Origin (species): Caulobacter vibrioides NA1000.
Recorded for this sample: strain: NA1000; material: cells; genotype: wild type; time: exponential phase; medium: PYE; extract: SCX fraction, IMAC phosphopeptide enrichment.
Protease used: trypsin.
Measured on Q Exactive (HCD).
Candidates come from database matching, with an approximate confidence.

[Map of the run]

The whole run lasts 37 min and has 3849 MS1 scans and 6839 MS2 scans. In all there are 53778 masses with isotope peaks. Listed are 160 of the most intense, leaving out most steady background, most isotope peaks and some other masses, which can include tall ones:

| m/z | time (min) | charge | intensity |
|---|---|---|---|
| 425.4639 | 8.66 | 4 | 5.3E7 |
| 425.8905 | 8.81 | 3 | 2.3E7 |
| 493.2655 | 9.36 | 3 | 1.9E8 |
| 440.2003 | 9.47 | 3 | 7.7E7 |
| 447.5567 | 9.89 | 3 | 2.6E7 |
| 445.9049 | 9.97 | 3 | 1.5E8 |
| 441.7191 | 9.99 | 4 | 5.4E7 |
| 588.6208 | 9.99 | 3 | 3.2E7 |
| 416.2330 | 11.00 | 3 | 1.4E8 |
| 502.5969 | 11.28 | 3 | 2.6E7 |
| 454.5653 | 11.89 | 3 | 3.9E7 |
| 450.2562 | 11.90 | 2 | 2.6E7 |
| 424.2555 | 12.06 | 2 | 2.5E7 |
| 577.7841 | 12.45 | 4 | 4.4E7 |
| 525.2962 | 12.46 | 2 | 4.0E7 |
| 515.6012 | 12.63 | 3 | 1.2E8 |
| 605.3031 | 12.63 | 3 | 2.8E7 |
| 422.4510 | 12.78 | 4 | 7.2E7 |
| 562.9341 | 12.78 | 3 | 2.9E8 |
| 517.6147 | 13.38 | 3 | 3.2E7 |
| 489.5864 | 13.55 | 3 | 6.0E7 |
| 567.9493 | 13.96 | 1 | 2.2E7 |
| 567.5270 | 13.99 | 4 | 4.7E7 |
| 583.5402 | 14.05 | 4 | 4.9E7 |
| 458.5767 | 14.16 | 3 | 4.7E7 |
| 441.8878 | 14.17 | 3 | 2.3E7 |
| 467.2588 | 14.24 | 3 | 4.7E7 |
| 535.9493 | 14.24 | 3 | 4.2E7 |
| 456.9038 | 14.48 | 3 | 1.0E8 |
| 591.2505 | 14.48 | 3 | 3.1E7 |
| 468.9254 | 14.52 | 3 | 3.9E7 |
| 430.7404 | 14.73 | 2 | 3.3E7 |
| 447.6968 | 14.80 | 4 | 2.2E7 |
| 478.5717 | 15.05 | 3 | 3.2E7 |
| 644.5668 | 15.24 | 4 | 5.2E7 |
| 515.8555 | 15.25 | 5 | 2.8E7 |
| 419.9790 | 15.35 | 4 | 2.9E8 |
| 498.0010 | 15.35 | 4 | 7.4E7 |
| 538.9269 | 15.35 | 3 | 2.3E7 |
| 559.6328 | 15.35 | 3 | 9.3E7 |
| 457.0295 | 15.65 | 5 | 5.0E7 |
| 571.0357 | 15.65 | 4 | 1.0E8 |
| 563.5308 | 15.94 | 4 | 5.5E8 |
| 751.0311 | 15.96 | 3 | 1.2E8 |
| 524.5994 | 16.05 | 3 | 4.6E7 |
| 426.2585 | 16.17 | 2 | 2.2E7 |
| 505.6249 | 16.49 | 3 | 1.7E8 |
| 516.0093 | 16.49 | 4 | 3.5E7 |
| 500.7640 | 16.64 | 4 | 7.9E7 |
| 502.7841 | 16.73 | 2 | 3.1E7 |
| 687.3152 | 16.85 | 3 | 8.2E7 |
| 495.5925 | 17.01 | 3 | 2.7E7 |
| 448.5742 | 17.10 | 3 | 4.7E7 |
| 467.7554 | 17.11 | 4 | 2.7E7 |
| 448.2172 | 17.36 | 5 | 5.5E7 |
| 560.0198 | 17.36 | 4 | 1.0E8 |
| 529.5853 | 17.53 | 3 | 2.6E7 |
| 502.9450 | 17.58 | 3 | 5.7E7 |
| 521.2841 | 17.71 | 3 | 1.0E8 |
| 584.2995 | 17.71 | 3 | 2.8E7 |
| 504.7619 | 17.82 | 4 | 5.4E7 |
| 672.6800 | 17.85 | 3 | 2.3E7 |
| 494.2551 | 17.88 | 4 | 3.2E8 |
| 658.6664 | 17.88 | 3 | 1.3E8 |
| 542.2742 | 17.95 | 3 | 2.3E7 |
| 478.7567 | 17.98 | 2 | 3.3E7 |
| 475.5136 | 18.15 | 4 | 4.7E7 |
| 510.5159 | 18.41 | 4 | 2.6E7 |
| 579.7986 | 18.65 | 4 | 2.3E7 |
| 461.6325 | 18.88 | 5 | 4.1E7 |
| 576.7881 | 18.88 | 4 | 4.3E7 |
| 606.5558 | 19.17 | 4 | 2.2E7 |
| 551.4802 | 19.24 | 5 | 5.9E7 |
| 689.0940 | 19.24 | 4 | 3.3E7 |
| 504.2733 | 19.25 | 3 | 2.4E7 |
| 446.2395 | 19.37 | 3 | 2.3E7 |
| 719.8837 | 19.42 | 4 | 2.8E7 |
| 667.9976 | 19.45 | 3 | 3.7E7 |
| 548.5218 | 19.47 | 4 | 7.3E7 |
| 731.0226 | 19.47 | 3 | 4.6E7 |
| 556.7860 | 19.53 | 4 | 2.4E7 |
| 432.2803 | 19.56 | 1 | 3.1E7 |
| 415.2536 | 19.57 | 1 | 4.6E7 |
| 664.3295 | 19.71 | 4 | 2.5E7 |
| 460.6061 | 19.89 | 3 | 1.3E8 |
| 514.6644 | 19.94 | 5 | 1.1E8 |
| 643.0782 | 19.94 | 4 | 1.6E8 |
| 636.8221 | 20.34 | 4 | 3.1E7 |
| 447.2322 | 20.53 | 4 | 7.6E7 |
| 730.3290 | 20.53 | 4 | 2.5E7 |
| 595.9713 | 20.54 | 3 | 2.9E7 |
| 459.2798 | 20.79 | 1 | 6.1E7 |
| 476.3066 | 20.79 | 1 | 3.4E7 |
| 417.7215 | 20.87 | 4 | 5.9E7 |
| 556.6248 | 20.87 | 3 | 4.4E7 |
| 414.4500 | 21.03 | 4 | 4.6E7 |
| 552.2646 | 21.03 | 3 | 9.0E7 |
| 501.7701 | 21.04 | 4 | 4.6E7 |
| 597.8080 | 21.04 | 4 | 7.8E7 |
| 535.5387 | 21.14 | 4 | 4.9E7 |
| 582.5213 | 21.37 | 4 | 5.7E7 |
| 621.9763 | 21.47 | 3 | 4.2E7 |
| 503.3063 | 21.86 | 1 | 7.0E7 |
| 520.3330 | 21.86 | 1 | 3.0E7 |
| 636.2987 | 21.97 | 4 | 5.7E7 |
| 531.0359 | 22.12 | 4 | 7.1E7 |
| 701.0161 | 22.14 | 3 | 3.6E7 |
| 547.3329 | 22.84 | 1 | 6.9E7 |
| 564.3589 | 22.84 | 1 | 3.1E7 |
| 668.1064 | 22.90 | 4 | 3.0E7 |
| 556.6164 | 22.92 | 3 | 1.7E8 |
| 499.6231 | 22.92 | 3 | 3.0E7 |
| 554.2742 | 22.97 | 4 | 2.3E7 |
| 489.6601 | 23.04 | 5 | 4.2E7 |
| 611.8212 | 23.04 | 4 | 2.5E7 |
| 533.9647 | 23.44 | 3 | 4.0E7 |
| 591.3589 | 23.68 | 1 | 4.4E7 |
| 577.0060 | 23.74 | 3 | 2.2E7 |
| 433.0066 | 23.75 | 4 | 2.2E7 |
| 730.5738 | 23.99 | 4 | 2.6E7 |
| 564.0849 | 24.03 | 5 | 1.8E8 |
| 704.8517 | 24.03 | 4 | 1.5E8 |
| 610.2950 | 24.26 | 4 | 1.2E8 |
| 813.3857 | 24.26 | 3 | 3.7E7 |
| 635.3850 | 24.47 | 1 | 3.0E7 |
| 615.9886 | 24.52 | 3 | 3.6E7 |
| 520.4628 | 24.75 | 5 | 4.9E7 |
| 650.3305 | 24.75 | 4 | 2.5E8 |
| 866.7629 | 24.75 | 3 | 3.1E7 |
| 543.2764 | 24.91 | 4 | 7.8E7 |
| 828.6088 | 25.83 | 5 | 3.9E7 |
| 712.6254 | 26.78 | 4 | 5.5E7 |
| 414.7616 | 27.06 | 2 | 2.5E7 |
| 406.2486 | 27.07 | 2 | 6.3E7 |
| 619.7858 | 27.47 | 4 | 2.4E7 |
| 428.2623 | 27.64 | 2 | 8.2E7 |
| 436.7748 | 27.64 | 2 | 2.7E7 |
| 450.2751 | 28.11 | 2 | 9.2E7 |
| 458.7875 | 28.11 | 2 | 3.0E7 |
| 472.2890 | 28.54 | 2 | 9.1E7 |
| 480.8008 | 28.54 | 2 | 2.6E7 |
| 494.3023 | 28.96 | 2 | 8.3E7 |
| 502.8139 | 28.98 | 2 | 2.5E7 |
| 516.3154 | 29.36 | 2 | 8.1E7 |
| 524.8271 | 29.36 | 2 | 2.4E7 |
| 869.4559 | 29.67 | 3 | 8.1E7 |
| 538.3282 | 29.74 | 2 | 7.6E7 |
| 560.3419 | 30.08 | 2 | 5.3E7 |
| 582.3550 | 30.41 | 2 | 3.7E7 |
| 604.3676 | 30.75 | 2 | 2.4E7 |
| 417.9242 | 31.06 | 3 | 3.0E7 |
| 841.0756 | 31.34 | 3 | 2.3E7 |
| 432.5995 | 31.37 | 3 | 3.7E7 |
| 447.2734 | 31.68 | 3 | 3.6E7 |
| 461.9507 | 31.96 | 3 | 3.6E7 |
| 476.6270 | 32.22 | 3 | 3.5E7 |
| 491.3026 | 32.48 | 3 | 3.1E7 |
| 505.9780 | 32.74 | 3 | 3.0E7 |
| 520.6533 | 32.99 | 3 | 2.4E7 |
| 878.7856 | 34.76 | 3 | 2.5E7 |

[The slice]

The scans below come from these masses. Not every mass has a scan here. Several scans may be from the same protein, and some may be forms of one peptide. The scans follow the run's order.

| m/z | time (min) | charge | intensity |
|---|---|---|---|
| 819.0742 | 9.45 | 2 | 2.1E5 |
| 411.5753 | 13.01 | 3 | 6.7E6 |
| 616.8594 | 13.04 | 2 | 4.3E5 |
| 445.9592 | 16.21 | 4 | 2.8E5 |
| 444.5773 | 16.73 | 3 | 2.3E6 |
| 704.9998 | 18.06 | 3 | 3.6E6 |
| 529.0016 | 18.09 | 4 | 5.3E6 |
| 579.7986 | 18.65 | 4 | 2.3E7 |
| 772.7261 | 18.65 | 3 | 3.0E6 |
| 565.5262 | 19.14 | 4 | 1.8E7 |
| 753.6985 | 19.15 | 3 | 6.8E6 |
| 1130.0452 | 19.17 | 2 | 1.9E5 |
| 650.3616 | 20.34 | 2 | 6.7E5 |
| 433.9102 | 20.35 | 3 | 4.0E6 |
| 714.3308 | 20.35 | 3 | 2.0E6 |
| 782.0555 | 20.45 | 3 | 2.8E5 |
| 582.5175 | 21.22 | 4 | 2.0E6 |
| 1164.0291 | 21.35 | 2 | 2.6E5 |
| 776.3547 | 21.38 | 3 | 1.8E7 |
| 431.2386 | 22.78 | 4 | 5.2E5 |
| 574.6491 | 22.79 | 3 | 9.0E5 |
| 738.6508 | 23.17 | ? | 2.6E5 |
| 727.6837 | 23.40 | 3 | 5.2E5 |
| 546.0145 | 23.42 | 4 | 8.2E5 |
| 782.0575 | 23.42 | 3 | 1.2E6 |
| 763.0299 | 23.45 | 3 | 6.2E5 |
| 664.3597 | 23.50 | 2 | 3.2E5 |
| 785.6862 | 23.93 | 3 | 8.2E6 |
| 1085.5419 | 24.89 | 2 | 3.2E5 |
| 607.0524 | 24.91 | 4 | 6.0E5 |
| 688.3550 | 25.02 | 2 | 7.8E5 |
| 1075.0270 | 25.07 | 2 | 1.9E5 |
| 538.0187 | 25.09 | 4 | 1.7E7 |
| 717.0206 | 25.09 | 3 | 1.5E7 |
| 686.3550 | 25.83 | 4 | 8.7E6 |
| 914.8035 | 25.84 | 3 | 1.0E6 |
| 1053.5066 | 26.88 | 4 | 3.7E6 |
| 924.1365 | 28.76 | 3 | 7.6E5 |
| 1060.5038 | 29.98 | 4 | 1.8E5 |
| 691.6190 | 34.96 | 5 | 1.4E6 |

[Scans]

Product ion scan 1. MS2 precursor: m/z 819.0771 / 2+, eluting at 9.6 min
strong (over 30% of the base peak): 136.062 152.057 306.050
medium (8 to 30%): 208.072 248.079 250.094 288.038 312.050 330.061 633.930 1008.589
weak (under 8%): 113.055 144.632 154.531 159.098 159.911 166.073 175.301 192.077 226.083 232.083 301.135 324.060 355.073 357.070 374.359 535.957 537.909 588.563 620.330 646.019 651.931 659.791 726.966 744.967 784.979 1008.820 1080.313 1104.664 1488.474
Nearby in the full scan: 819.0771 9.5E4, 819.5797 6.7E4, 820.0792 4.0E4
Best hit: no confident match

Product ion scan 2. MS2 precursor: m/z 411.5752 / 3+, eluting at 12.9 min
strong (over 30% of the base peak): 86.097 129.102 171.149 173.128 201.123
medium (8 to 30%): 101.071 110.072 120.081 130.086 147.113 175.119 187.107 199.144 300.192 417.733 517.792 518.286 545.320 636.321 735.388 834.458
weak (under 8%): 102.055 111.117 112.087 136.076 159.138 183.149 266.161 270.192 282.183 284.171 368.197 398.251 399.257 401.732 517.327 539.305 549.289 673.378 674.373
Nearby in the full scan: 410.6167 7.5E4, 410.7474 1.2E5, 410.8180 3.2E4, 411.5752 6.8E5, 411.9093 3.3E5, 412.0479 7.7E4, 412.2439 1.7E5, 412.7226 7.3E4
Best hit: VVSIVVSHQHK, probability 0.99
Protein: Methionine adenosyltransferase (metK, A0A0H3C5U2)
Marked peaks:
a2	171.149
SI-CO internal	173.128
SI internal	201.123
y1-H2O	129.102
immonium L/I	86.097
y1	147.113
b2	199.144
immonium H	110.072
y5	636.321
y6	735.388
y7	834.458
VSI internal	300.192
y1-NH3	130.086
y7^2	417.733
y9^2	517.792
VS internal	187.107
immonium Q	101.071
y2	284.171
VSI-H2O internal	282.183
y6^2	368.197
b4	399.257
y4	549.289
y2-H2O	266.161

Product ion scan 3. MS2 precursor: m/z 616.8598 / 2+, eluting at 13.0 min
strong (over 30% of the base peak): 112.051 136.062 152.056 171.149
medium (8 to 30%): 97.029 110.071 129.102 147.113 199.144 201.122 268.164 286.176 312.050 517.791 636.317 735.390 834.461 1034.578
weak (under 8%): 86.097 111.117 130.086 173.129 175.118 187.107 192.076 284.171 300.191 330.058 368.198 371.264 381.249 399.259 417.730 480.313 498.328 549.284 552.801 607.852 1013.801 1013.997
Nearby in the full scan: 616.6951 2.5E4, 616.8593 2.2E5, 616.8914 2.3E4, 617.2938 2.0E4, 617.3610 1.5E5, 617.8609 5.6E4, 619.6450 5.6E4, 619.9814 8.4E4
Same neutral mass as scan 2, at another charge and at about the same time. Recurring here: that scan's y2, y4, y5, y6, y6^2, y7, y7^2 and y9^2.
Best hit: VVSIVVSHQHK, probability 0.99
Protein: Methionine adenosyltransferase (metK, A0A0H3C5U2)
Marked peaks:
a2	171.149
b2	199.144
y9	1034.578
y7	834.461
y6	735.390
y9^2	517.791
b3	286.176
y5	636.317
b3-H2O	268.164
y1-H2O	129.102
immonium H	110.071
SI internal	201.122
y1	147.113
b4-H2O	381.249
SI-CO internal	173.129
immonium L/I	86.097
VSI internal	300.191
b4	399.259
VS internal	187.107
y1-NH3	130.086
y7^2	417.730
y2	284.171
y4	549.284
y6^2	368.198
prec-H2O^2	607.852
b5-H2O	480.313
a4	371.264
b5	498.328

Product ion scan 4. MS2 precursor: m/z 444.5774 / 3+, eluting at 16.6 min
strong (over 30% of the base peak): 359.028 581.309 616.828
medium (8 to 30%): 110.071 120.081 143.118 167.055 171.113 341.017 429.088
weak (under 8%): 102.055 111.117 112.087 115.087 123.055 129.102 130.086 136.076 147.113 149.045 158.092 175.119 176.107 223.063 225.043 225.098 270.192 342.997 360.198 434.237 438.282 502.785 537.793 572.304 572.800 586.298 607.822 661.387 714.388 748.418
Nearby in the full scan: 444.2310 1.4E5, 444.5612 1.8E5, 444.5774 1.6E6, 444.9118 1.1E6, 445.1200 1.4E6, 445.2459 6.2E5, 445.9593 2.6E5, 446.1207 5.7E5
Best hit: VASGFRGPSIQGR, probability 0.99
Protein: TonB-dependent receptor (CCNA_02048, A0A0H3C9P0)
Marked peaks:
y11^2	581.309
y12^2	616.828
a2	143.118
b2	171.113
immonium F	120.081
y12-H2O^2	607.822
y1	175.119
y10^2	537.793
y7	714.388
y3	360.198
y11-NH3^2	572.800
immonium R-NH3	112.087
y11-H2O^2	572.304
y1-NH3	158.092

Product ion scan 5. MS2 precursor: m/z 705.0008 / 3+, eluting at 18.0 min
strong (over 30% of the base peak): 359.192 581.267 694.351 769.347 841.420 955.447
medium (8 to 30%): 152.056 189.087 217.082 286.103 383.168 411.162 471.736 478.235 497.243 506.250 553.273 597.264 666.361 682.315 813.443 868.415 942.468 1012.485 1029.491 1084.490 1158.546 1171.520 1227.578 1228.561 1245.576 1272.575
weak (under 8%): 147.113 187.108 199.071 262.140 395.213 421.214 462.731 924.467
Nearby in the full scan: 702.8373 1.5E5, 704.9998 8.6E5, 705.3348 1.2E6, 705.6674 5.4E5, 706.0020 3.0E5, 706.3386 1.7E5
Best hit: SRSSYIFTSESVSEGHPDK, probability 0.99
Protein: Methionine adenosyltransferase (metK, A0A0H3C5U2)
Marked peaks:
b6	694.351
y7	769.347
b7	841.420
y9	955.447
y3	359.192
b5	581.267
y5	553.273
y8	868.415
y11	1171.520
b8	942.468
a6	666.361
y10	1084.490
y6	682.315
y12	1272.575
SEGH internal	411.162
b10	1158.546
b9	1029.491
b9-H2O^2	506.250
b8^2	471.736
b11	1245.576
SE internal	217.082
TS internal	189.087
y1	147.113
SV internal	187.108
SE-H2O internal	199.071
b7^2	421.214
b8-H2O^2	462.731
y2	262.140

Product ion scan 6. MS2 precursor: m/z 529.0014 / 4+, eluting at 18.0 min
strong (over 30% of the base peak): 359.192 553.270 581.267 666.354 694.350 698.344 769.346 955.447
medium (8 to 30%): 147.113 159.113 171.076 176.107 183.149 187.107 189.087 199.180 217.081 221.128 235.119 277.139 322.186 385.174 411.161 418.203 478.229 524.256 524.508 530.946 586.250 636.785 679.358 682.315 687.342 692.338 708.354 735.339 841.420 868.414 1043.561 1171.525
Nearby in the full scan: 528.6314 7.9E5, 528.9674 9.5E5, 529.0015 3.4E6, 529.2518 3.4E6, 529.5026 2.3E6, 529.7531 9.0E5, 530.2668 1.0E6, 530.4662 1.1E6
The same neutral mass as scan 5, in a different charge state and at about the same time. Recurring here: scan 5's y1, y3, y5, y6, y7, y8, y9 and y11.
Best hit: SRSSYIFTSESVSEGHPDK, probability 0.99
Protein: Methionine adenosyltransferase (metK, A0A0H3C5U2)
Marked peaks:
b5	581.267
b6	694.350
y7	769.346
y5	553.270
y3	359.192
a6	666.354
y9	955.447
b7	841.420
TS internal	189.087
SV internal	187.107
y8	868.414
SE internal	217.081
HP internal	235.119
y12^2	636.785
y6	682.315
b4	418.203
y1	147.113
SV-CO internal	159.113
y7^2	385.174
y11	1171.525
y9^2	478.229
TS-H2O internal	171.076
y5^2	277.139
SEGH internal	411.161

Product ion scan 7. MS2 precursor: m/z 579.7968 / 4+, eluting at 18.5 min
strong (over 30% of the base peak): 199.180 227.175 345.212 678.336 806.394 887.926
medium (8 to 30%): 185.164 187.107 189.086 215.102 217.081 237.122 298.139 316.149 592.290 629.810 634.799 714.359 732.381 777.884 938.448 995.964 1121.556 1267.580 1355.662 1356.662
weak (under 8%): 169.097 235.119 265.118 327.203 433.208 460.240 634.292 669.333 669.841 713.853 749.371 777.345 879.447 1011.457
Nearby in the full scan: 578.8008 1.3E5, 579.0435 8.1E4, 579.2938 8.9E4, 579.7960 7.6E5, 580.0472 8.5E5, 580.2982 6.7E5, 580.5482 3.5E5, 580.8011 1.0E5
Best hit: IIVDTYGGAAPHGGGAFSGKDPTK, probability 0.99
Protein: Methionine adenosyltransferase (metK, A0A0H3C5U2)
Marked peaks:
a2	199.180
y18^2	806.394
y3	345.212
b2	227.175
y14^2	678.336
y19^2	887.926
TY-CO internal	237.122
y17^2	777.884
VD internal	215.102
y20^2	938.448
y12	1121.556
VDT internal	316.149
VD-CO internal	187.107
y13^2	629.810
VDT-H2O internal	298.139
y21^2	995.964
y15^2 M+1	714.359
y7	732.381
y19^3	592.290
DT-CO internal	189.086
DT internal	217.081
y14 M+1	1356.662
y14	1355.662
PH internal	235.119
y15^2	713.853
TY internal	265.118
y16^2	749.371
y14-H2O^2 M+1	669.841
y14-H2O^2	669.333
AP internal	169.097
y8	879.447
y3-H2O	327.203
y4	460.240

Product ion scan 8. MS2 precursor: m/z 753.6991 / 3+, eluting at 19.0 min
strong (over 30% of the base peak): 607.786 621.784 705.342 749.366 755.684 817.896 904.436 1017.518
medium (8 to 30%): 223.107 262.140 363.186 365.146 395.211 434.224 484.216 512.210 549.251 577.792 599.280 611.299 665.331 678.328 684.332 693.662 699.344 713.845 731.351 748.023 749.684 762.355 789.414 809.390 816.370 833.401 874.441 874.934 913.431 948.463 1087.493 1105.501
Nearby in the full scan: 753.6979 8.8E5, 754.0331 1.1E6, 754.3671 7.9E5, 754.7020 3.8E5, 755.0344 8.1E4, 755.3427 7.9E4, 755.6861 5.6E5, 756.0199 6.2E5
Best hit: YSNFLHGQSAHIAQGVDATDK, probability 0.99
Protein: Methionine adenosyltransferase (metK, A0A0H3C5U2)
Marked peaks:
y9	904.436
b11^2	621.784
y16^2	817.896
y7	705.342
y15^2	749.366
y10	1017.518
y4	434.224
b10	1105.501
y8	833.401
b6	762.355
b12^2	678.328
y8-NH3	816.370
y5	549.251
y17^2	874.441
y2	262.140
prec-NH3^3	748.023
a4	484.216
b4	512.210
b10-H2O	1087.493
b3	365.146
y11^2	577.792
y3	363.186
b17^2	913.431
b13^2	713.845
y20^3	699.344
a2	223.107
y16-NH3^2	809.390

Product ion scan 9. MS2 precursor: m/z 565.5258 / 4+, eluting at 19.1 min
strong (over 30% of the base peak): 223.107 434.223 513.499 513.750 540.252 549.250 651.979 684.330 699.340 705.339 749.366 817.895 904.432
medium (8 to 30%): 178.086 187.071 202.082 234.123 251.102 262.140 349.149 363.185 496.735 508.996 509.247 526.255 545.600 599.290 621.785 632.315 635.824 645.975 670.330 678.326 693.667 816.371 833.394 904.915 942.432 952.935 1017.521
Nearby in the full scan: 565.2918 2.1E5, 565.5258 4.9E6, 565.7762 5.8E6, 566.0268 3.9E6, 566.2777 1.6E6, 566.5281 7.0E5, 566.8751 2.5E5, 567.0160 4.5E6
Same neutral mass as scan 8, in a different charge state and at about the same time. The peaks in common include that scan's y5, y7, y8, y9, y10, y15^2, y16^2 and y20^3.
Best hit: YSNFLHGQSAHIAQGVDATDK, probability 0.99
Protein: Methionine adenosyltransferase (metK, A0A0H3C5U2)
Marked peaks:
y9	904.432
a2	223.107
y7	705.339
y16^2	817.895
y20^3	699.340
y15^2	749.366
y5	549.250
y4	434.223
y10	1017.521
y8-NH3	816.371
b12^2	678.326
SNF internal	349.149
SN internal	202.082
y8	833.394
y18^3	632.315
y16^3	545.600
b11^2	621.785
b2	251.102
y3	363.185
y2	262.140
y19^3	670.330
DA internal	187.071
b17-NH3^2	904.915

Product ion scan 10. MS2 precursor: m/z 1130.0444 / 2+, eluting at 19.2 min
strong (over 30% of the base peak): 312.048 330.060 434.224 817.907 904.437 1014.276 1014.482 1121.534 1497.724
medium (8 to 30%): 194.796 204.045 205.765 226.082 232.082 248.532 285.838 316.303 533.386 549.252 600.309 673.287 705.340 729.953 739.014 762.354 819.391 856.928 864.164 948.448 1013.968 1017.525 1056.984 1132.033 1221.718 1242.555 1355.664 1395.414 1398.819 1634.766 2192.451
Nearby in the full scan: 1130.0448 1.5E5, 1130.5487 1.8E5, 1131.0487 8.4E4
Same neutral mass as scan 9, at another charge and at about the same time. The peaks in common include that scan's y4, y5, y7, y9, y10 and y16^2.
Best hit: YSNFLHGQSAHIAQGVDATDK, probability 0.90
Protein: Methionine adenosyltransferase (metK, A0A0H3C5U2)
Marked peaks:
prec-NH3^2	1121.534
y4	434.224
y9	904.437
y15	1497.724
y16^2	817.907
b20^2	1056.984
y5	549.252
b6	762.354
y7	705.340
b12	1355.664
y16	1634.766
b11	1242.555
y10	1017.525
b7	819.391

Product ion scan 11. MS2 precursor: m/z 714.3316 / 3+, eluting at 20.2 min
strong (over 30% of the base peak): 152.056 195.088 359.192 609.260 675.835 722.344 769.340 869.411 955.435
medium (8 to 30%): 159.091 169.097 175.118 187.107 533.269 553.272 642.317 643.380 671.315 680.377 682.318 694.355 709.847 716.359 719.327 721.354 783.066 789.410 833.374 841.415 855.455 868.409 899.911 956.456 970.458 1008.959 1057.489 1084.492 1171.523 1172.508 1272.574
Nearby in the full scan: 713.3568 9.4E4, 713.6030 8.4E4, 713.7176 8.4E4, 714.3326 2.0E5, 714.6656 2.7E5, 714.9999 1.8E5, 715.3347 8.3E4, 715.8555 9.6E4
Against scan 5, this peptide measures about 27.99 Da heavier. The peaks in common include scan 5's y5, y6, y7, y8, y9, y10, y11 and y12. Moved by the same mass: scan 5's b5 to 609.260, b6 to 722.344, b7 to 869.411, b8 to 970.458, b9 to 1057.489.
Best hit: (fo)-SRSSYIFTSESVSEGHPDK, probability 0.85
Protein: Methionine adenosyltransferase (metK, A0A0H3C5U2)
Marked peaks:
b6	722.344
b7	869.411
y7	769.340
b5	609.260
y9	955.435
GH internal	195.088
y3	359.192
y8	868.409
SV internal	187.107
y11	1171.523
a7	841.415
y5	553.272
y6	682.318
b9	1057.489
y12	1272.574
b8	970.458
SV-H2O internal	169.097
y10	1084.492

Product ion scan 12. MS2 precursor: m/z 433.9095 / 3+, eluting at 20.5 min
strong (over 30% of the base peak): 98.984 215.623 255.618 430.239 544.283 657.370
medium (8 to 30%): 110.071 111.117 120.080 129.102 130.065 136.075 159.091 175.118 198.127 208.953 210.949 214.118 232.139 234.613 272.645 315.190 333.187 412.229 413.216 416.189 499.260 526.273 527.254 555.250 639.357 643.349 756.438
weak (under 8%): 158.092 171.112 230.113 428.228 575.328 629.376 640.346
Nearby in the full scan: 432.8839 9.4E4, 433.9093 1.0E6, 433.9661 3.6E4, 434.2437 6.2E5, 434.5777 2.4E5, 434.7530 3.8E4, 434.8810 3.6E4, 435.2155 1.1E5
Best hit: KTQWLVNPTGR, probability 0.99
Protein: Methionine adenosyltransferase (metK, A0A0H3C5U2)
Marked peaks:
y4	430.239
b4	544.283
b5	657.370
y4^2	215.623
y1	175.118
y3	333.187
b4-NH3	527.254
y6	643.349
y4-H2O	412.229
y2	232.139
immonium W	159.091
TQW internal	416.189
b6	756.438
b5-H2O	639.357
b4-H2O	526.273
VN internal	214.118
b4^2	272.645
y4-NH3	413.216
b5-NH3	640.346
QWL internal	428.228
a5	629.376
y1-NH3	158.092
TQ internal	230.113

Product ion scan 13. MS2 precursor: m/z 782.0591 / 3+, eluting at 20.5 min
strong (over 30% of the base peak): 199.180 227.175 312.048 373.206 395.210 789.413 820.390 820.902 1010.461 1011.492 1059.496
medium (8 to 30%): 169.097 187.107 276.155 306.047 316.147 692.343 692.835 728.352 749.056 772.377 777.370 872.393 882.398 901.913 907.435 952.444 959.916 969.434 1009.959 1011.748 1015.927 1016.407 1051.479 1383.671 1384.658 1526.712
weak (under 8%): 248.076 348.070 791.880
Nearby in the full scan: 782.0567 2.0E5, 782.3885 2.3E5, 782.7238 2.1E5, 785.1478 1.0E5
Best hit: IIVDTYGGAAPHGGGAFSGKDPT(fo)K, probability 0.35
Protein: Methionine adenosyltransferase (metK, A0A0H3C5U2), if the peptide is right
Marked peaks:
a2	199.180
y3	373.206
b2	227.175
y22^2	1059.496
y18^2	820.390
y21^2 M+1	1010.461
y20^2	952.444
y21^2	1009.959
y19^2	901.913
y14	1383.671
VDT internal	316.147
AP internal	169.097
y3^2	187.107
y2	276.155
y17^2	791.880

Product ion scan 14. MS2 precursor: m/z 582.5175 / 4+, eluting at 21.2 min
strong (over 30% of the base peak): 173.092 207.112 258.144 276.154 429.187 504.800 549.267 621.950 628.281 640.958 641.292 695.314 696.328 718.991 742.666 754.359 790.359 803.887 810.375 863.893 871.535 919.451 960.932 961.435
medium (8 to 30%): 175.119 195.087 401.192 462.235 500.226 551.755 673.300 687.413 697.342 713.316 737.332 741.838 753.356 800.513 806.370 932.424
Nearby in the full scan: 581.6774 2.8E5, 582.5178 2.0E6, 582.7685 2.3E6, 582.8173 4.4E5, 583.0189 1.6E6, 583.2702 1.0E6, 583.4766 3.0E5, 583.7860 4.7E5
Best hit: TAAYGHFGRTPDNEGGFSWEK, probability 0.99
Protein: Methionine adenosyltransferase (metK, A0A0H3C5U2)
Marked peaks:
b2	173.092
y19^3	718.991
y15^2	863.893
y14^2	790.359
y4	549.267
y7	810.375
y17^3 M+1	641.292
y17^2 M+1	961.435
y16^3	621.950
y20^3	742.666
y18^3	695.314
y2-H2O	258.144
y17^2	960.932
AYGH internal	429.187
y2	276.154
y17^3	640.958
y5	696.328
y16^2	932.424
y6	753.356
GH internal	195.087
y3	462.235

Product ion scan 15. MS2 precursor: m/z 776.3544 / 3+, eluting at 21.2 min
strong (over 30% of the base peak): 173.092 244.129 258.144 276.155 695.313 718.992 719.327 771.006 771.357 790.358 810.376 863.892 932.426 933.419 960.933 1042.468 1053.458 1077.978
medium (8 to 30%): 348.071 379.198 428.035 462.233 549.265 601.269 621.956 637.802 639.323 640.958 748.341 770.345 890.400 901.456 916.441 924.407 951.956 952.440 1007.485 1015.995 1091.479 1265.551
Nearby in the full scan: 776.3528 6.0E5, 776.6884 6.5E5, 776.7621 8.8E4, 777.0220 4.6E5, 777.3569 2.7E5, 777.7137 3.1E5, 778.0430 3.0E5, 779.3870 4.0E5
Same neutral mass as scan 14, in a different charge state and at about the same time. Shared peaks include that scan's y4, y7, y14^2, y15^2, y16^2, y17^2, y18^3 and y19^3.
Best hit: TAAYGHFGRTPDNEGGFSWEK, probability 0.99
Protein: Methionine adenosyltransferase (metK, A0A0H3C5U2)
Marked peaks:
y17^2	960.933
b3	244.129
b2	173.092
y19^3 M+1	719.327
y15^2	863.892
y19^3	718.992
y14^2	790.358
b18^2	933.419
y19^2	1077.978
y18^2	1042.468
y16^2	932.426
y9	1053.458
y2-H2O	258.144
y18^3	695.313
y2	276.155
y7	810.376
prec-H2O^3	770.345
b18-H2O^2	924.407
b6	601.269
b12^2	637.802
y4	549.265
b7	748.341
y3	462.233
y11	1265.551

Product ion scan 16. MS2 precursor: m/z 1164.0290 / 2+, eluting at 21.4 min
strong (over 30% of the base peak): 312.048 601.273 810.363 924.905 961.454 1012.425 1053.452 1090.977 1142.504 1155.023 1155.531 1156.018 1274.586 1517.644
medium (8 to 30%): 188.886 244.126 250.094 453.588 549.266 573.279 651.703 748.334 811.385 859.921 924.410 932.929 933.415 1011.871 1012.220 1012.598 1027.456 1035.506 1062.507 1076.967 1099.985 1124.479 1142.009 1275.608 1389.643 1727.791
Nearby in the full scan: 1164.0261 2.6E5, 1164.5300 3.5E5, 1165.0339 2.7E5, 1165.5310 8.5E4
Same neutral mass as scan 15, at another charge and at about the same time. The peaks in common include scan 15's b3, b6, b7, b18^2, y4, y7 and y9.
Best hit: TAAYGHFGRTPDNEGGFSWEK, probability 0.99
Protein: Methionine adenosyltransferase (metK, A0A0H3C5U2)
Marked peaks:
prec-NH3^2	1155.531
b12	1274.586
y9	1053.452
b20^2	1090.977
b9	961.454
prec-H2O^2	1155.023
b6	601.273
b18-NH3^2	924.905
y7	810.363
b10	1062.507
b18-H2O^2	924.410
y4	549.266
b18^2	933.415
b7	748.334
a6	573.279
b3	244.126

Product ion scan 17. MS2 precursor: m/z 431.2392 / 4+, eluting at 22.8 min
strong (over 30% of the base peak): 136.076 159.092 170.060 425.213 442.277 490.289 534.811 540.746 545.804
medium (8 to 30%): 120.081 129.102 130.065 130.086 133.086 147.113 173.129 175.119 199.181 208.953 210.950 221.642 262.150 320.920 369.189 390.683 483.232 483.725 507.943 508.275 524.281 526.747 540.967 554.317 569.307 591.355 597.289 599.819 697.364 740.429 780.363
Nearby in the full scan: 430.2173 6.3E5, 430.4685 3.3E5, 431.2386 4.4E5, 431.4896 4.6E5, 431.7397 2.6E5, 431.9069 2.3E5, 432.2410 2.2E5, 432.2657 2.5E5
Best hit: TVRPDQLAFRDLYK, probability 0.90
Protein: N-acyl-L-amino acid amidohydrolase (CCNA_03347, A0A0H3CEN1)
Marked peaks:
immonium Y	136.076
a2	173.129
y12^3 M+1	508.275
y1-H2O	129.102
immonium F	120.081
y1	147.113
y1-NH3	130.086
y13^3	540.967
y12^3	507.943
b6	697.364
b5	569.307

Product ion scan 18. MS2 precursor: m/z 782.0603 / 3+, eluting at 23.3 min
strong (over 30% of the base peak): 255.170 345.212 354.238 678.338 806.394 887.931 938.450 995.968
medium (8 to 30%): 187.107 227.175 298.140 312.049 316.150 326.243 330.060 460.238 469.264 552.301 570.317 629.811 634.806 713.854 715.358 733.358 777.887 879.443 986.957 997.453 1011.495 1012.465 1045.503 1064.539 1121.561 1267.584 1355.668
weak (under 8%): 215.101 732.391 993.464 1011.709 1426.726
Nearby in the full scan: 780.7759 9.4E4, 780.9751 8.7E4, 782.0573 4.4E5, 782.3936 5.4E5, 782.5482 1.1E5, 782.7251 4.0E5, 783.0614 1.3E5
Against scan 7, this peptide measures about 28.00 Da heavier. Recurring here: scan 7's y14, y14^2, y15^2, y17^2, y18^2, y19^2, y20^2 and y21^2. Moved by the same mass: scan 7's b2 to 255.170.
Best hit: (fo)-IIVDTYGGAAPHGGGAFSGKDPTK, probability 0.85
Protein: Methionine adenosyltransferase (metK, A0A0H3C5U2)
Marked peaks:
b2	255.170
y18^2	806.394
y3	345.212
y21^2	995.968
y19^2	887.931
b3	354.238
y14^2	678.338
y20^2	938.450
y14	1355.668
y17^2	777.887
y22^2	1045.503
y12	1121.561
b5-H2O	552.301
b5	570.317
VDT-H2O internal	298.140
a2	227.175
y13^2	629.811
b4	469.264
y21-H2O^2	986.957
b6-H2O	715.358
y15^2	713.854
b16^2	733.358
y8	879.443
y4	460.238
a3	326.243
VDT internal	316.150
y11	1064.539
VD-CO internal	187.107
VD internal	215.101
y7	732.391
y15	1426.726

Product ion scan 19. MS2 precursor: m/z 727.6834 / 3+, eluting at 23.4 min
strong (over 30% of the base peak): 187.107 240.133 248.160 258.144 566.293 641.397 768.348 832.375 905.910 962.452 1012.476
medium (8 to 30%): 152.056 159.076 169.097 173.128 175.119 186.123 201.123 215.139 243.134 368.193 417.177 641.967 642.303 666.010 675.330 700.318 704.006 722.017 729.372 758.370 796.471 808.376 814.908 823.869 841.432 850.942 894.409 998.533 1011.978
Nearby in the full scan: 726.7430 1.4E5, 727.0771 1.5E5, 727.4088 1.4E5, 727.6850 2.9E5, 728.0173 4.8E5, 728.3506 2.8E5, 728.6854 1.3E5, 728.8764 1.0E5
Best hit: ASVLFQHRDDW(diox)IDNGFTK, probability 0.35
Protein: TonB-dependent receptor (CCNA_02048, A0A0H3C9P0), if the peptide is right
Marked peaks:
y14^2	905.910
b3-H2O	240.133
y15^2	962.452
b3	258.144
y13^2	832.375
y12^2	768.348
y5	566.293
y8	1012.476
y2	248.160
SV internal	187.107
y15^3 M+1	642.303
b2	159.076
y17^3	704.006
y15^3	641.967
b13^2	808.376
y16^2	1011.978
y13-NH3^2	823.869
SV-H2O internal	169.097

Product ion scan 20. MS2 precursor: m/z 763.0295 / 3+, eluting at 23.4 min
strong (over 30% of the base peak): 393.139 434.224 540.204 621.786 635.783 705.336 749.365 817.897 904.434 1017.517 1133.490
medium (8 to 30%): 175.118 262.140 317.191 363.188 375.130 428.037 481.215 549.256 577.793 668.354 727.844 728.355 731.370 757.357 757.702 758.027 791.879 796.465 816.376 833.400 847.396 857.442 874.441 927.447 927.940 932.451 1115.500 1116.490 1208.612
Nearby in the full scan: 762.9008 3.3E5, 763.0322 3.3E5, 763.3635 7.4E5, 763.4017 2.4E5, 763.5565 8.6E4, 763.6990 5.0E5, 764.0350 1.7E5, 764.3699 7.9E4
Against scan 8, this peptide measures about 27.99 Da heavier. Shared peaks include scan 8's y7, y8, y9, y10, y11^2, y15^2, y16^2 and y17^2. Moved by the same mass, divided by the ion's charge: that scan's b3 to 393.139, b4 to 540.204, b10 to 1133.490, b11^2 to 635.783, b13^2 to 727.844.
Best hit: (fo)-YSNFLHGQSAHIAQGVDATDK, probability 0.90
Protein: Methionine adenosyltransferase (metK, A0A0H3C5U2)
Marked peaks:
y9	904.434
b11^2	635.783
b3	393.139
y16^2	817.897
b4	540.204
b10	1133.490
y7	705.336
y15^2	749.365
y10	1017.517
y4	434.224
b3-H2O	375.130
y17^2	874.441
prec-NH3^3	757.357
y8-NH3	816.376
b10-H2O	1115.500
y2	262.140
y8	833.400
y11^2	577.793
y3	363.188
b13^2	727.844
y5	549.256
b10-NH3	1116.490
b14^2	791.879

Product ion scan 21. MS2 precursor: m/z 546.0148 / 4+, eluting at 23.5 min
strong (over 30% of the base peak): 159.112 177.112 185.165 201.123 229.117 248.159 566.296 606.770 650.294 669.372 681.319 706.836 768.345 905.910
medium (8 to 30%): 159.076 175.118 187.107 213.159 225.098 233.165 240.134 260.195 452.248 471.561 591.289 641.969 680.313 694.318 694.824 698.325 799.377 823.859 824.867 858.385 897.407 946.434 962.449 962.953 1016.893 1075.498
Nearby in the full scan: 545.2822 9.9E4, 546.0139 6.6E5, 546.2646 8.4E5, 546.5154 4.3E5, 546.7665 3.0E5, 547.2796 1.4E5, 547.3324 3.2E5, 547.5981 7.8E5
Best hit: ASVLFQHRDDW(diox)IDNGFTK, probability 0.80
Protein: TonB-dependent receptor (CCNA_02048, A0A0H3C9P0), if the peptide is right
Marked peaks:
y14^2	905.910
y5	566.296
y6	681.319
y12^2	768.345
y2	248.159
b2	159.076
b11^2 M+1	694.824
y15^2 M+1	962.953
y4	452.248
b11^2	694.318
b3-H2O	240.134
y15^2	962.449
b13-H2O^2	799.377
y15^3	641.969
y13-NH3^2	823.859

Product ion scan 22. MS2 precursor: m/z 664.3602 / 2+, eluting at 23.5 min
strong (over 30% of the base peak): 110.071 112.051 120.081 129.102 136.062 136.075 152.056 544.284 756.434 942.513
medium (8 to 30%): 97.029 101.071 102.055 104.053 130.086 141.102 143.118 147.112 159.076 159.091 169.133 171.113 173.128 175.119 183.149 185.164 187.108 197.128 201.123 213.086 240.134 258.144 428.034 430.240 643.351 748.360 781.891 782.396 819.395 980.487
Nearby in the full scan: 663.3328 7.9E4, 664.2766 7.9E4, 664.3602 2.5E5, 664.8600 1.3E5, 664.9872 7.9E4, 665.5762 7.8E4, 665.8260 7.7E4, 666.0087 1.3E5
Relative to scan 12, this peptide measures about 28.00 Da heavier. The peaks in common include that scan's y1, y4 and y6.
Best hit: KT(fo)QWLVNPTGR, probability 0.85
Protein: Methionine adenosyltransferase (metK, A0A0H3C5U2)
Marked peaks:
y5	544.284
y7	756.434
y8	942.513
y6	643.351
y1	175.119
y4	430.240
immonium Q	101.071
b2-H2O	240.134
b2	258.144
immonium W	159.091

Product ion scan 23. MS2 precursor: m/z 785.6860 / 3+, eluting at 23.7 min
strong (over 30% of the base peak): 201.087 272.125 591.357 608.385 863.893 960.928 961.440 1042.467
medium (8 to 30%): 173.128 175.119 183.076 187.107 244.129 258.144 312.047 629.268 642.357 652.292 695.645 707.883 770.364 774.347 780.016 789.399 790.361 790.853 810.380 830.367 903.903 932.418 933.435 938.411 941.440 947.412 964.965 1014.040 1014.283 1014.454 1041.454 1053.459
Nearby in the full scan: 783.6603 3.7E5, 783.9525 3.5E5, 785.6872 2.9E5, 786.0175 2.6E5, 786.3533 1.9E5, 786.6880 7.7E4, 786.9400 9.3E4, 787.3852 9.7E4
Relative to scan 16, the neutral mass is about 27.99 Da heavier. Shared peaks include scan 16's y7 and y9. Shifted by that mass, divided by the ion's charge: that scan's b3 to 272.125, b6 to 629.268, b18^2 to 947.412.
Best hit: (fo)-TAAYGHFGRTPDNEGGFSWEK, probability 0.85
Protein: Methionine adenosyltransferase (metK, A0A0H3C5U2)
Marked peaks:
b3	272.125
b2	201.087
y17^2	960.928
y18^2	1042.467
y15^2	863.893
y14^2	790.361
a3	244.129
b16^2	830.367
b2-H2O	183.076
b18^2	947.412
b6	629.268
prec-NH3^3	780.016
y7	810.380
y16^2	932.418
y2-H2O	258.144
y9	1053.459
b17^2	903.903
b18-H2O^2	938.411

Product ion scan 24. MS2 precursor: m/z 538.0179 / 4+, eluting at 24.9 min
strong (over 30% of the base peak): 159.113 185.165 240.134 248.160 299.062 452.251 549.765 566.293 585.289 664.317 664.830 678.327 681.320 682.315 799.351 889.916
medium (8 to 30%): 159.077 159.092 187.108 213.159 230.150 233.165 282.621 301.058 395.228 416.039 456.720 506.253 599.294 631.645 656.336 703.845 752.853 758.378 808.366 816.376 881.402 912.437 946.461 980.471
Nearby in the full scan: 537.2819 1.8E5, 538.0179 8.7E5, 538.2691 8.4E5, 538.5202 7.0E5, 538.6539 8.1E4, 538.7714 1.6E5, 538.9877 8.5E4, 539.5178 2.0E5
Best hit: ASVLFQHRDDWIDNGFTK, probability 0.99
Protein: TonB-dependent receptor (CCNA_02048, A0A0H3C9P0)
Marked peaks:
b10^2	585.289
y6	681.320
y2	248.160
y5	566.293
y4	452.251
SV-CO internal	159.113
b11^2	678.327
y14^2	889.916
b3-H2O	240.134
VL-CO internal	185.165
b2	159.077
immonium W	159.092
SV internal	187.108
y15^2	946.461
y14-NH3^2	881.402
a3	230.150
y13^2	816.376
y3	395.228
VL internal	213.159

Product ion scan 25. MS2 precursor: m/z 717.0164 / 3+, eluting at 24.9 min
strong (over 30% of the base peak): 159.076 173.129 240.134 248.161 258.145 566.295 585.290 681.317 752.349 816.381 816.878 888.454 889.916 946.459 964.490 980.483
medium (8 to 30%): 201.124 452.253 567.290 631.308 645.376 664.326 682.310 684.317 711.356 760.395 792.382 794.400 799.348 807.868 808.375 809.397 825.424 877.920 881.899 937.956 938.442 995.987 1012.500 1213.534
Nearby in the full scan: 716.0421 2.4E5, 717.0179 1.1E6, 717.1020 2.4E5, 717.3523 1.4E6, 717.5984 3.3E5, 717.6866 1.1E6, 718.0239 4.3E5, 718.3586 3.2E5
The same neutral mass as scan 24, at another charge and at about the same time. Shared peaks include scan 24's b10^2, y2, y4, y5, y6, y13^2, y14^2 and y15^2.
Best hit: ASVLFQHRDDWIDNGFTK, probability 0.90
Protein: TonB-dependent receptor (CCNA_02048, A0A0H3C9P0)
Marked peaks:
y14^2	889.916
b3-H2O	240.134
y15^2	946.459
y5	566.295
b3	258.145
y2	248.161
y13^2 M+1	816.878
b10^2	585.290
y12^2	752.349
b2	159.076
y6	681.317
y13^2	816.381
y8	980.483
y13-NH3^2 M+1	808.375
y16^3	664.326
y13-NH3^2	807.868
y16^2	995.987
y15^3	631.308
y15-NH3^2	937.956
y7	794.400
y4	452.253
b15^2	877.920
b13^2	792.382

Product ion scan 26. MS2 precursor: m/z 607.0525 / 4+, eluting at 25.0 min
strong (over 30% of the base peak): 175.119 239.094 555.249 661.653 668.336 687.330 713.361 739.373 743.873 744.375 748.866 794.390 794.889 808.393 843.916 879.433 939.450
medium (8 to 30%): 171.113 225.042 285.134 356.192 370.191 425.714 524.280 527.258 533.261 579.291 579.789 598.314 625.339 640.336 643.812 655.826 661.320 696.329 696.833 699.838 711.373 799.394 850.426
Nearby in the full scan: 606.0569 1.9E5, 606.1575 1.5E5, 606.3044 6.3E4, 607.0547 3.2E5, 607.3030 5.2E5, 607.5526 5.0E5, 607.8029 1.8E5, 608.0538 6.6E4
Best hit: DRDPALAAELSQFRDDELAHR, probability 0.99
Protein: 3-demethoxyubiquinol 3-hydroxylase (coq7, A0A0H3C8N7)
Marked peaks:
b6	668.336
y11^2	687.330
y13^2	808.393
y12^2 M+1	744.375
b5	555.249
y12^2	743.873
y14^2	843.916
b7	739.373
y15^2	879.433
b9	939.450
y1	175.119
y9^2	579.789
b7^2	370.191
a7	711.373
y13-H2O^2	799.394
a5	527.258
y5	625.339
y10^2	643.812

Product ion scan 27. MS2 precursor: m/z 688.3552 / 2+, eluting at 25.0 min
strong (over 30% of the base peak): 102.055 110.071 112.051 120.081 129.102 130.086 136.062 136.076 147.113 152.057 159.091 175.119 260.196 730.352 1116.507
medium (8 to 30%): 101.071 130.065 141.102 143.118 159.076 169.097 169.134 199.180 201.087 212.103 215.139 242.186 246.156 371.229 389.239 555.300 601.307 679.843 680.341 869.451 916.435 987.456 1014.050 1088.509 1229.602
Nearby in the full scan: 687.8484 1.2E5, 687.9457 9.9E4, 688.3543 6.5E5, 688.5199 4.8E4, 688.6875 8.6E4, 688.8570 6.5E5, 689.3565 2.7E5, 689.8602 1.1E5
Best hit: RAPFEEWAELK, probability 0.99
Protein: FMN-binding nitroreductase family enzyme (CCNA_00327, A0A0H3C5M4)
Marked peaks:
y1	147.113
y1-H2O	129.102
y2	260.196
b9	1116.507
immonium F	120.081
y1-NH3	130.086
immonium W	159.091
b6	730.352
immonium E	102.055
b10	1229.602
b8	987.456
b7	916.435
y2-H2O	242.186
AE internal	201.087
b5	601.307
AP internal	169.097
AP-CO internal	141.102
y3-H2O	371.229
prec-NH3^2 M+1	680.341
a9	1088.509
y3	389.239
prec-NH3^2	679.843

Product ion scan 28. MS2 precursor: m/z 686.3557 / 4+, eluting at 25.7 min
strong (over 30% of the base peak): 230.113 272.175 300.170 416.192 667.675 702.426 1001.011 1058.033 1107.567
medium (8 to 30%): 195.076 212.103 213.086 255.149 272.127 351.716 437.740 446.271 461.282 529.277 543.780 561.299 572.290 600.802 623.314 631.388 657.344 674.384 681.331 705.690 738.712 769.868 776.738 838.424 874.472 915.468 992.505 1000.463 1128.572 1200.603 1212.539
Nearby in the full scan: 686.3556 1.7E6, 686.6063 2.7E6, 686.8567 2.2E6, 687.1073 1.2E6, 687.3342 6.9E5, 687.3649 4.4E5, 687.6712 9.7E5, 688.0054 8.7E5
Best hit: TQWLVNPTGRFEIGGPDGDAGLTGRK, probability 0.99
Protein: Methionine adenosyltransferase (metK, A0A0H3C5U2)
Marked peaks:
b2	230.113
y20^2	1001.011
WL-CO internal	272.175
WL internal	300.170
y21^2	1058.033
y20^3	667.675
y22^2	1107.567
b3	416.192
y7	702.426
y6	631.388
y21^3	705.690
y9	874.472
y11^2	543.780
y4	461.282
y13	1200.603
y9^2	437.740
y13^2	600.802
y22^3	738.712
y12^2	572.290
b4	529.277
y7^2	351.716
y14^2	657.344
y20-NH3^2	992.505
b2-NH3	213.086
b2-H2O	212.103

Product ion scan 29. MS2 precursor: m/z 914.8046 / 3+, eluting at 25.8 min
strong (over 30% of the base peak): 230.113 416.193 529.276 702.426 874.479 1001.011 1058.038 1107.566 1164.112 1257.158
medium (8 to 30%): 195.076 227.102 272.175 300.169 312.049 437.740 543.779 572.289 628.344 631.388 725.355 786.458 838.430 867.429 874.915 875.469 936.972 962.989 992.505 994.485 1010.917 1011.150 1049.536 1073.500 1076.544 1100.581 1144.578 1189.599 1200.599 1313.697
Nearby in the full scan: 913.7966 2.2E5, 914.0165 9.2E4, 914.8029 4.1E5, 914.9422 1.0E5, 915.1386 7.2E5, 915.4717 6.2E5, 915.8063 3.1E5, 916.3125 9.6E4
The same neutral mass as scan 28, in a different charge state and at about the same time. Recurring here: that scan's y9, y9^2, y11^2, y12^2, y13, y20^2, y21^2 and y22^2.
Best hit: TQWLVNPTGRFEIGGPDGDAGLTGRK, probability 0.90
Protein: Methionine adenosyltransferase (metK, A0A0H3C5U2)
Marked peaks:
b2	230.113
y20^2	1001.011
y21^2	1058.038
b3	416.193
y22^2	1107.566
y24^2	1257.158
y7	702.426
y23^2	1164.112
y9	874.479
b4	529.276
WL internal	300.169
y13	1200.599
y11^2	543.779
b5	628.344
WL-CO internal	272.175
y24^3	838.430
y6	631.388
y12^2	572.289
y20-NH3^2	992.505
y9^2	437.740
b6-NH3	725.355

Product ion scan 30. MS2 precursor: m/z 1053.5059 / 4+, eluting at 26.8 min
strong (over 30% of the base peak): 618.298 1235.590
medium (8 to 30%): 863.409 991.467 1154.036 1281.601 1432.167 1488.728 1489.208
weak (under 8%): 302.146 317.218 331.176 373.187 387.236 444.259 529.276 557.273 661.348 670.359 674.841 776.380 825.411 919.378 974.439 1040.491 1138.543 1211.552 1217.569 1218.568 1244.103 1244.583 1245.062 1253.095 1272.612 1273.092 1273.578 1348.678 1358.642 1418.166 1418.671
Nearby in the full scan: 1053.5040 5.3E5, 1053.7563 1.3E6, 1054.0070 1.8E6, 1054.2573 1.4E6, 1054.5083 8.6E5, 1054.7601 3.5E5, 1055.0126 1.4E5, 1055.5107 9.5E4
Best hit: LTSITAYENTHGFSRGDIDGGNPTGPGFIPFQSDTQDGIK, probability 0.90
Protein: TonB-dependent receptor (CCNA_02048, A0A0H3C9P0)
Marked peaks:
y11	1235.590
y11^2	618.298
b22^2	1154.036
b25^2	1281.601
y8	863.409
b28^2	1432.167
y9	991.467
b29^2	1488.728
b24-NH3^2	1244.583
b24^2	1253.095
y6	661.348
y12	1348.678
y6^2	331.176
b13-NH3	1418.671
y10	1138.543
b27^2	1358.642
b25-NH3^2	1273.092
PFQ internal	373.187
y15^2	825.411
y12^2	674.841
y9-NH3	974.439
y3	317.218
PTGPGF internal	557.273
y11-NH3	1218.568
y7	776.380
y11-H2O	1217.569

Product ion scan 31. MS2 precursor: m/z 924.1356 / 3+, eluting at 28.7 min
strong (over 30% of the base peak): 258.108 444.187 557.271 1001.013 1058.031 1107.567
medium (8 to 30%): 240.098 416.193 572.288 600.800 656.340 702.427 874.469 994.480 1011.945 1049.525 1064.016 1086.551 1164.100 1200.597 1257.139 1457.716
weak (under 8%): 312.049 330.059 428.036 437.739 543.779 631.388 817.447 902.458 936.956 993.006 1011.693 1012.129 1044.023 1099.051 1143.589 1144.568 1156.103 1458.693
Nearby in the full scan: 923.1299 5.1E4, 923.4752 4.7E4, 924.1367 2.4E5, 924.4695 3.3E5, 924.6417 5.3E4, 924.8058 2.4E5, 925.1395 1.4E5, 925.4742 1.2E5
Relative to scan 28, this peptide measures about 27.99 Da heavier. Shared peaks include that scan's y9^2, y11^2, y12^2, y13, y13^2, y20^2, y21^2 and y22^2. Shifted by that mass: scan 28's b2 to 258.108, b3 to 444.187, b4 to 557.271.
Best hit: (fo)-TQWLVNPTGRFEIGGPDGDAGLTGRK, probability 0.90
Protein: Methionine adenosyltransferase (metK, A0A0H3C5U2)
Marked peaks:
b3	444.187
y22^2	1107.567
y21^2	1058.031
y20^2	1001.013
b4	557.271
b2	258.108
y7	702.427
a3	416.193
y23^2	1164.100
y9	874.469
b5	656.340
y21-NH3^2	1049.525
y13	1200.597
b2-H2O	240.098
y11	1086.551
y13^2	600.800
b12	1457.716
y24^2	1257.139
y12^2	572.288
y22-NH3^2	1099.051
y11^2	543.779
y9^2	437.739
y8	817.447
y6	631.388

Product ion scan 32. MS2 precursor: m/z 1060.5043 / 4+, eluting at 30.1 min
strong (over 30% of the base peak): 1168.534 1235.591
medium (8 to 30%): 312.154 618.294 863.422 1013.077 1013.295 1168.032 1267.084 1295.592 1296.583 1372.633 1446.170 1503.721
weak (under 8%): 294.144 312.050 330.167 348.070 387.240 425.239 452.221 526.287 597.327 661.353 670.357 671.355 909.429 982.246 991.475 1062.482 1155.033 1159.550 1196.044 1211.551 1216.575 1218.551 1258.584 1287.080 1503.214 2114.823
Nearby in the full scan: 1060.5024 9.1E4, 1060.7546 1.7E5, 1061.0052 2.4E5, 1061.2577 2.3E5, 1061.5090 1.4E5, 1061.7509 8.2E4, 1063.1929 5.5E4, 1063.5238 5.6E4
Best hit: (fo)-LTSITAYENTHGFSRGDIDGGNPTGPGFIPFQSDTQDGIK, probability 0.25
Protein: TonB-dependent receptor (CCNA_02048, A0A0H3C9P0), if the peptide is right
Marked peaks:
y11	1235.591
b22^2 M+1	1168.534
y11^2	618.294
y8	863.422
b22^2	1168.032
b24^2	1267.084
b25^2	1295.592
b28^2	1446.170
b3-H2O	312.154
b27^2	1372.633
b24-NH3^2	1258.584
y9	991.475
y11-NH3	1218.551
b23^2	1216.575
b5-H2O	526.287
b25-NH3^2	1287.080
b6-H2O	597.327
y6	661.353
b4-H2O	425.239
b3	330.167

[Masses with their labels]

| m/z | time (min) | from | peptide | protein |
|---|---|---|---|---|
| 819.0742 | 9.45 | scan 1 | unassigned | - |
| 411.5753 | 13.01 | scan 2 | VVSIVVSHQHK | metK |
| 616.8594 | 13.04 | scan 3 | VVSIVVSHQHK | metK |
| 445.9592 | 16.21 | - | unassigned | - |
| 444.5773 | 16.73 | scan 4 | VASGFRGPSIQGR | TonB-dependent receptor (A0A0H3C9P0) |
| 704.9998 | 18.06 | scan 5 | SRSSYIFTSESVSEGHPDK | metK |
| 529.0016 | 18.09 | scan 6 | SRSSYIFTSESVSEGHPDK | metK |
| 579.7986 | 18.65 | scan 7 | IIVDTYGGAAPHGGGAFSGKDPTK | metK |
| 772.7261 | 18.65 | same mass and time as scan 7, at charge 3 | IIVDTYGGAAPHGGGAFSGKDPTK | metK |
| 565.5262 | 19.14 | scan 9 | YSNFLHGQSAHIAQGVDATDK | metK |
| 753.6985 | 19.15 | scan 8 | YSNFLHGQSAHIAQGVDATDK | metK |
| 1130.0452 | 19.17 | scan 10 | YSNFLHGQSAHIAQGVDATDK | metK |
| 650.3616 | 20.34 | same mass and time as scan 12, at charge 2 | KTQWLVNPTGR | metK |
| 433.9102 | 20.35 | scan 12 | KTQWLVNPTGR | metK |
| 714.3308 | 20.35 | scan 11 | (fo)-SRSSYIFTSESVSEGHPDK | metK |
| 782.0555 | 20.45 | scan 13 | IIVDTYGGAAPHGGGAFSGKDPT(fo)K (only a guess) | metK, if the peptide is right |
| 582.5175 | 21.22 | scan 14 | TAAYGHFGRTPDNEGGFSWEK | metK |
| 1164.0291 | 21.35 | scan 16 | TAAYGHFGRTPDNEGGFSWEK | metK |
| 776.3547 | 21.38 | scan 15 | TAAYGHFGRTPDNEGGFSWEK | metK |
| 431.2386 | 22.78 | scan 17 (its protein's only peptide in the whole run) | TVRPDQLAFRDLYK | N-acyl-L-amino acid amidohydrolase (A0A0H3CEN1) (rests on one peptide) |
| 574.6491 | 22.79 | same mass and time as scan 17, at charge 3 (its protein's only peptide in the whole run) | TVRPDQLAFRDLYK | N-acyl-L-amino acid amidohydrolase (A0A0H3CEN1) (rests on one peptide) |
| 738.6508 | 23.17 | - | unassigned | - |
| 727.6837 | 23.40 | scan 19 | ASVLFQHRDDW(diox)IDNGFTK (only a guess) | TonB-dependent receptor (A0A0H3C9P0), if the peptide is right |
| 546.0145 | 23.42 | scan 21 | ASVLFQHRDDW(diox)IDNGFTK (uncertain) | TonB-dependent receptor (A0A0H3C9P0), if the peptide is right |
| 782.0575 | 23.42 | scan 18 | (fo)-IIVDTYGGAAPHGGGAFSGKDPTK | metK |
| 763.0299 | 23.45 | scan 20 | (fo)-YSNFLHGQSAHIAQGVDATDK | metK |
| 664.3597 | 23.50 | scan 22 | KT(fo)QWLVNPTGR | metK |
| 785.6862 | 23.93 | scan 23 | (fo)-TAAYGHFGRTPDNEGGFSWEK | metK |
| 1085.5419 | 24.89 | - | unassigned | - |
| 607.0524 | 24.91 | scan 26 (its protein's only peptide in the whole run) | DRDPALAAELSQFRDDELAHR | coq7 (rests on one peptide) |
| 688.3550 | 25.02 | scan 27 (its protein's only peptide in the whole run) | RAPFEEWAELK | FMN-binding nitroreductase family enzyme (A0A0H3C5M4) (rests on one peptide) |
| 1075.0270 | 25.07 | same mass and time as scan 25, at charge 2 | ASVLFQHRDDWIDNGFTK | TonB-dependent receptor (A0A0H3C9P0) |
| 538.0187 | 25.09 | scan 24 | ASVLFQHRDDWIDNGFTK | TonB-dependent receptor (A0A0H3C9P0) |
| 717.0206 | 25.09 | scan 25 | ASVLFQHRDDWIDNGFTK | TonB-dependent receptor (A0A0H3C9P0) |
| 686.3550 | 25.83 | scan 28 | TQWLVNPTGRFEIGGPDGDAGLTGRK | metK |
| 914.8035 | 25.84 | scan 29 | TQWLVNPTGRFEIGGPDGDAGLTGRK | metK |
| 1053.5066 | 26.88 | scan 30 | LTSITAYENTHGFSRGDIDGGNPTGPGFIPFQSDTQDGIK | TonB-dependent receptor (A0A0H3C9P0) |
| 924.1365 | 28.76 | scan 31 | (fo)-TQWLVNPTGRFEIGGPDGDAGLTGRK | metK |
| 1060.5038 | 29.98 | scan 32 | (fo)-LTSITAYENTHGFSRGDIDGGNPTGPGFIPFQSDTQDGIK (only a guess) | TonB-dependent receptor (A0A0H3C9P0), if the peptide is right |
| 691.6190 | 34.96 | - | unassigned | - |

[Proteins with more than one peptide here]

- Scans 2, 3, 5, 6, 7, 8, 9, 10, 11, 12, 14, 15, 16, 18, 20, 22, 23, 28, 29 and 31: 7 peptides of Methionine adenosyltransferase (metK, A0A0H3C5U2). These scans cover residues 2-20, 107-127, 197-207, 240-290 and 376-396 of its 407 residues. Scan 13 may belong here too.
- Scans 4, 24, 25 and 30: 3 peptides of TonB-dependent receptor (CCNA_02048, A0A0H3C9P0). These scans cover residues 207-224, 318-357 and 478-490 of its 726 residues. Scans 19, 21 and 32 may belong here too.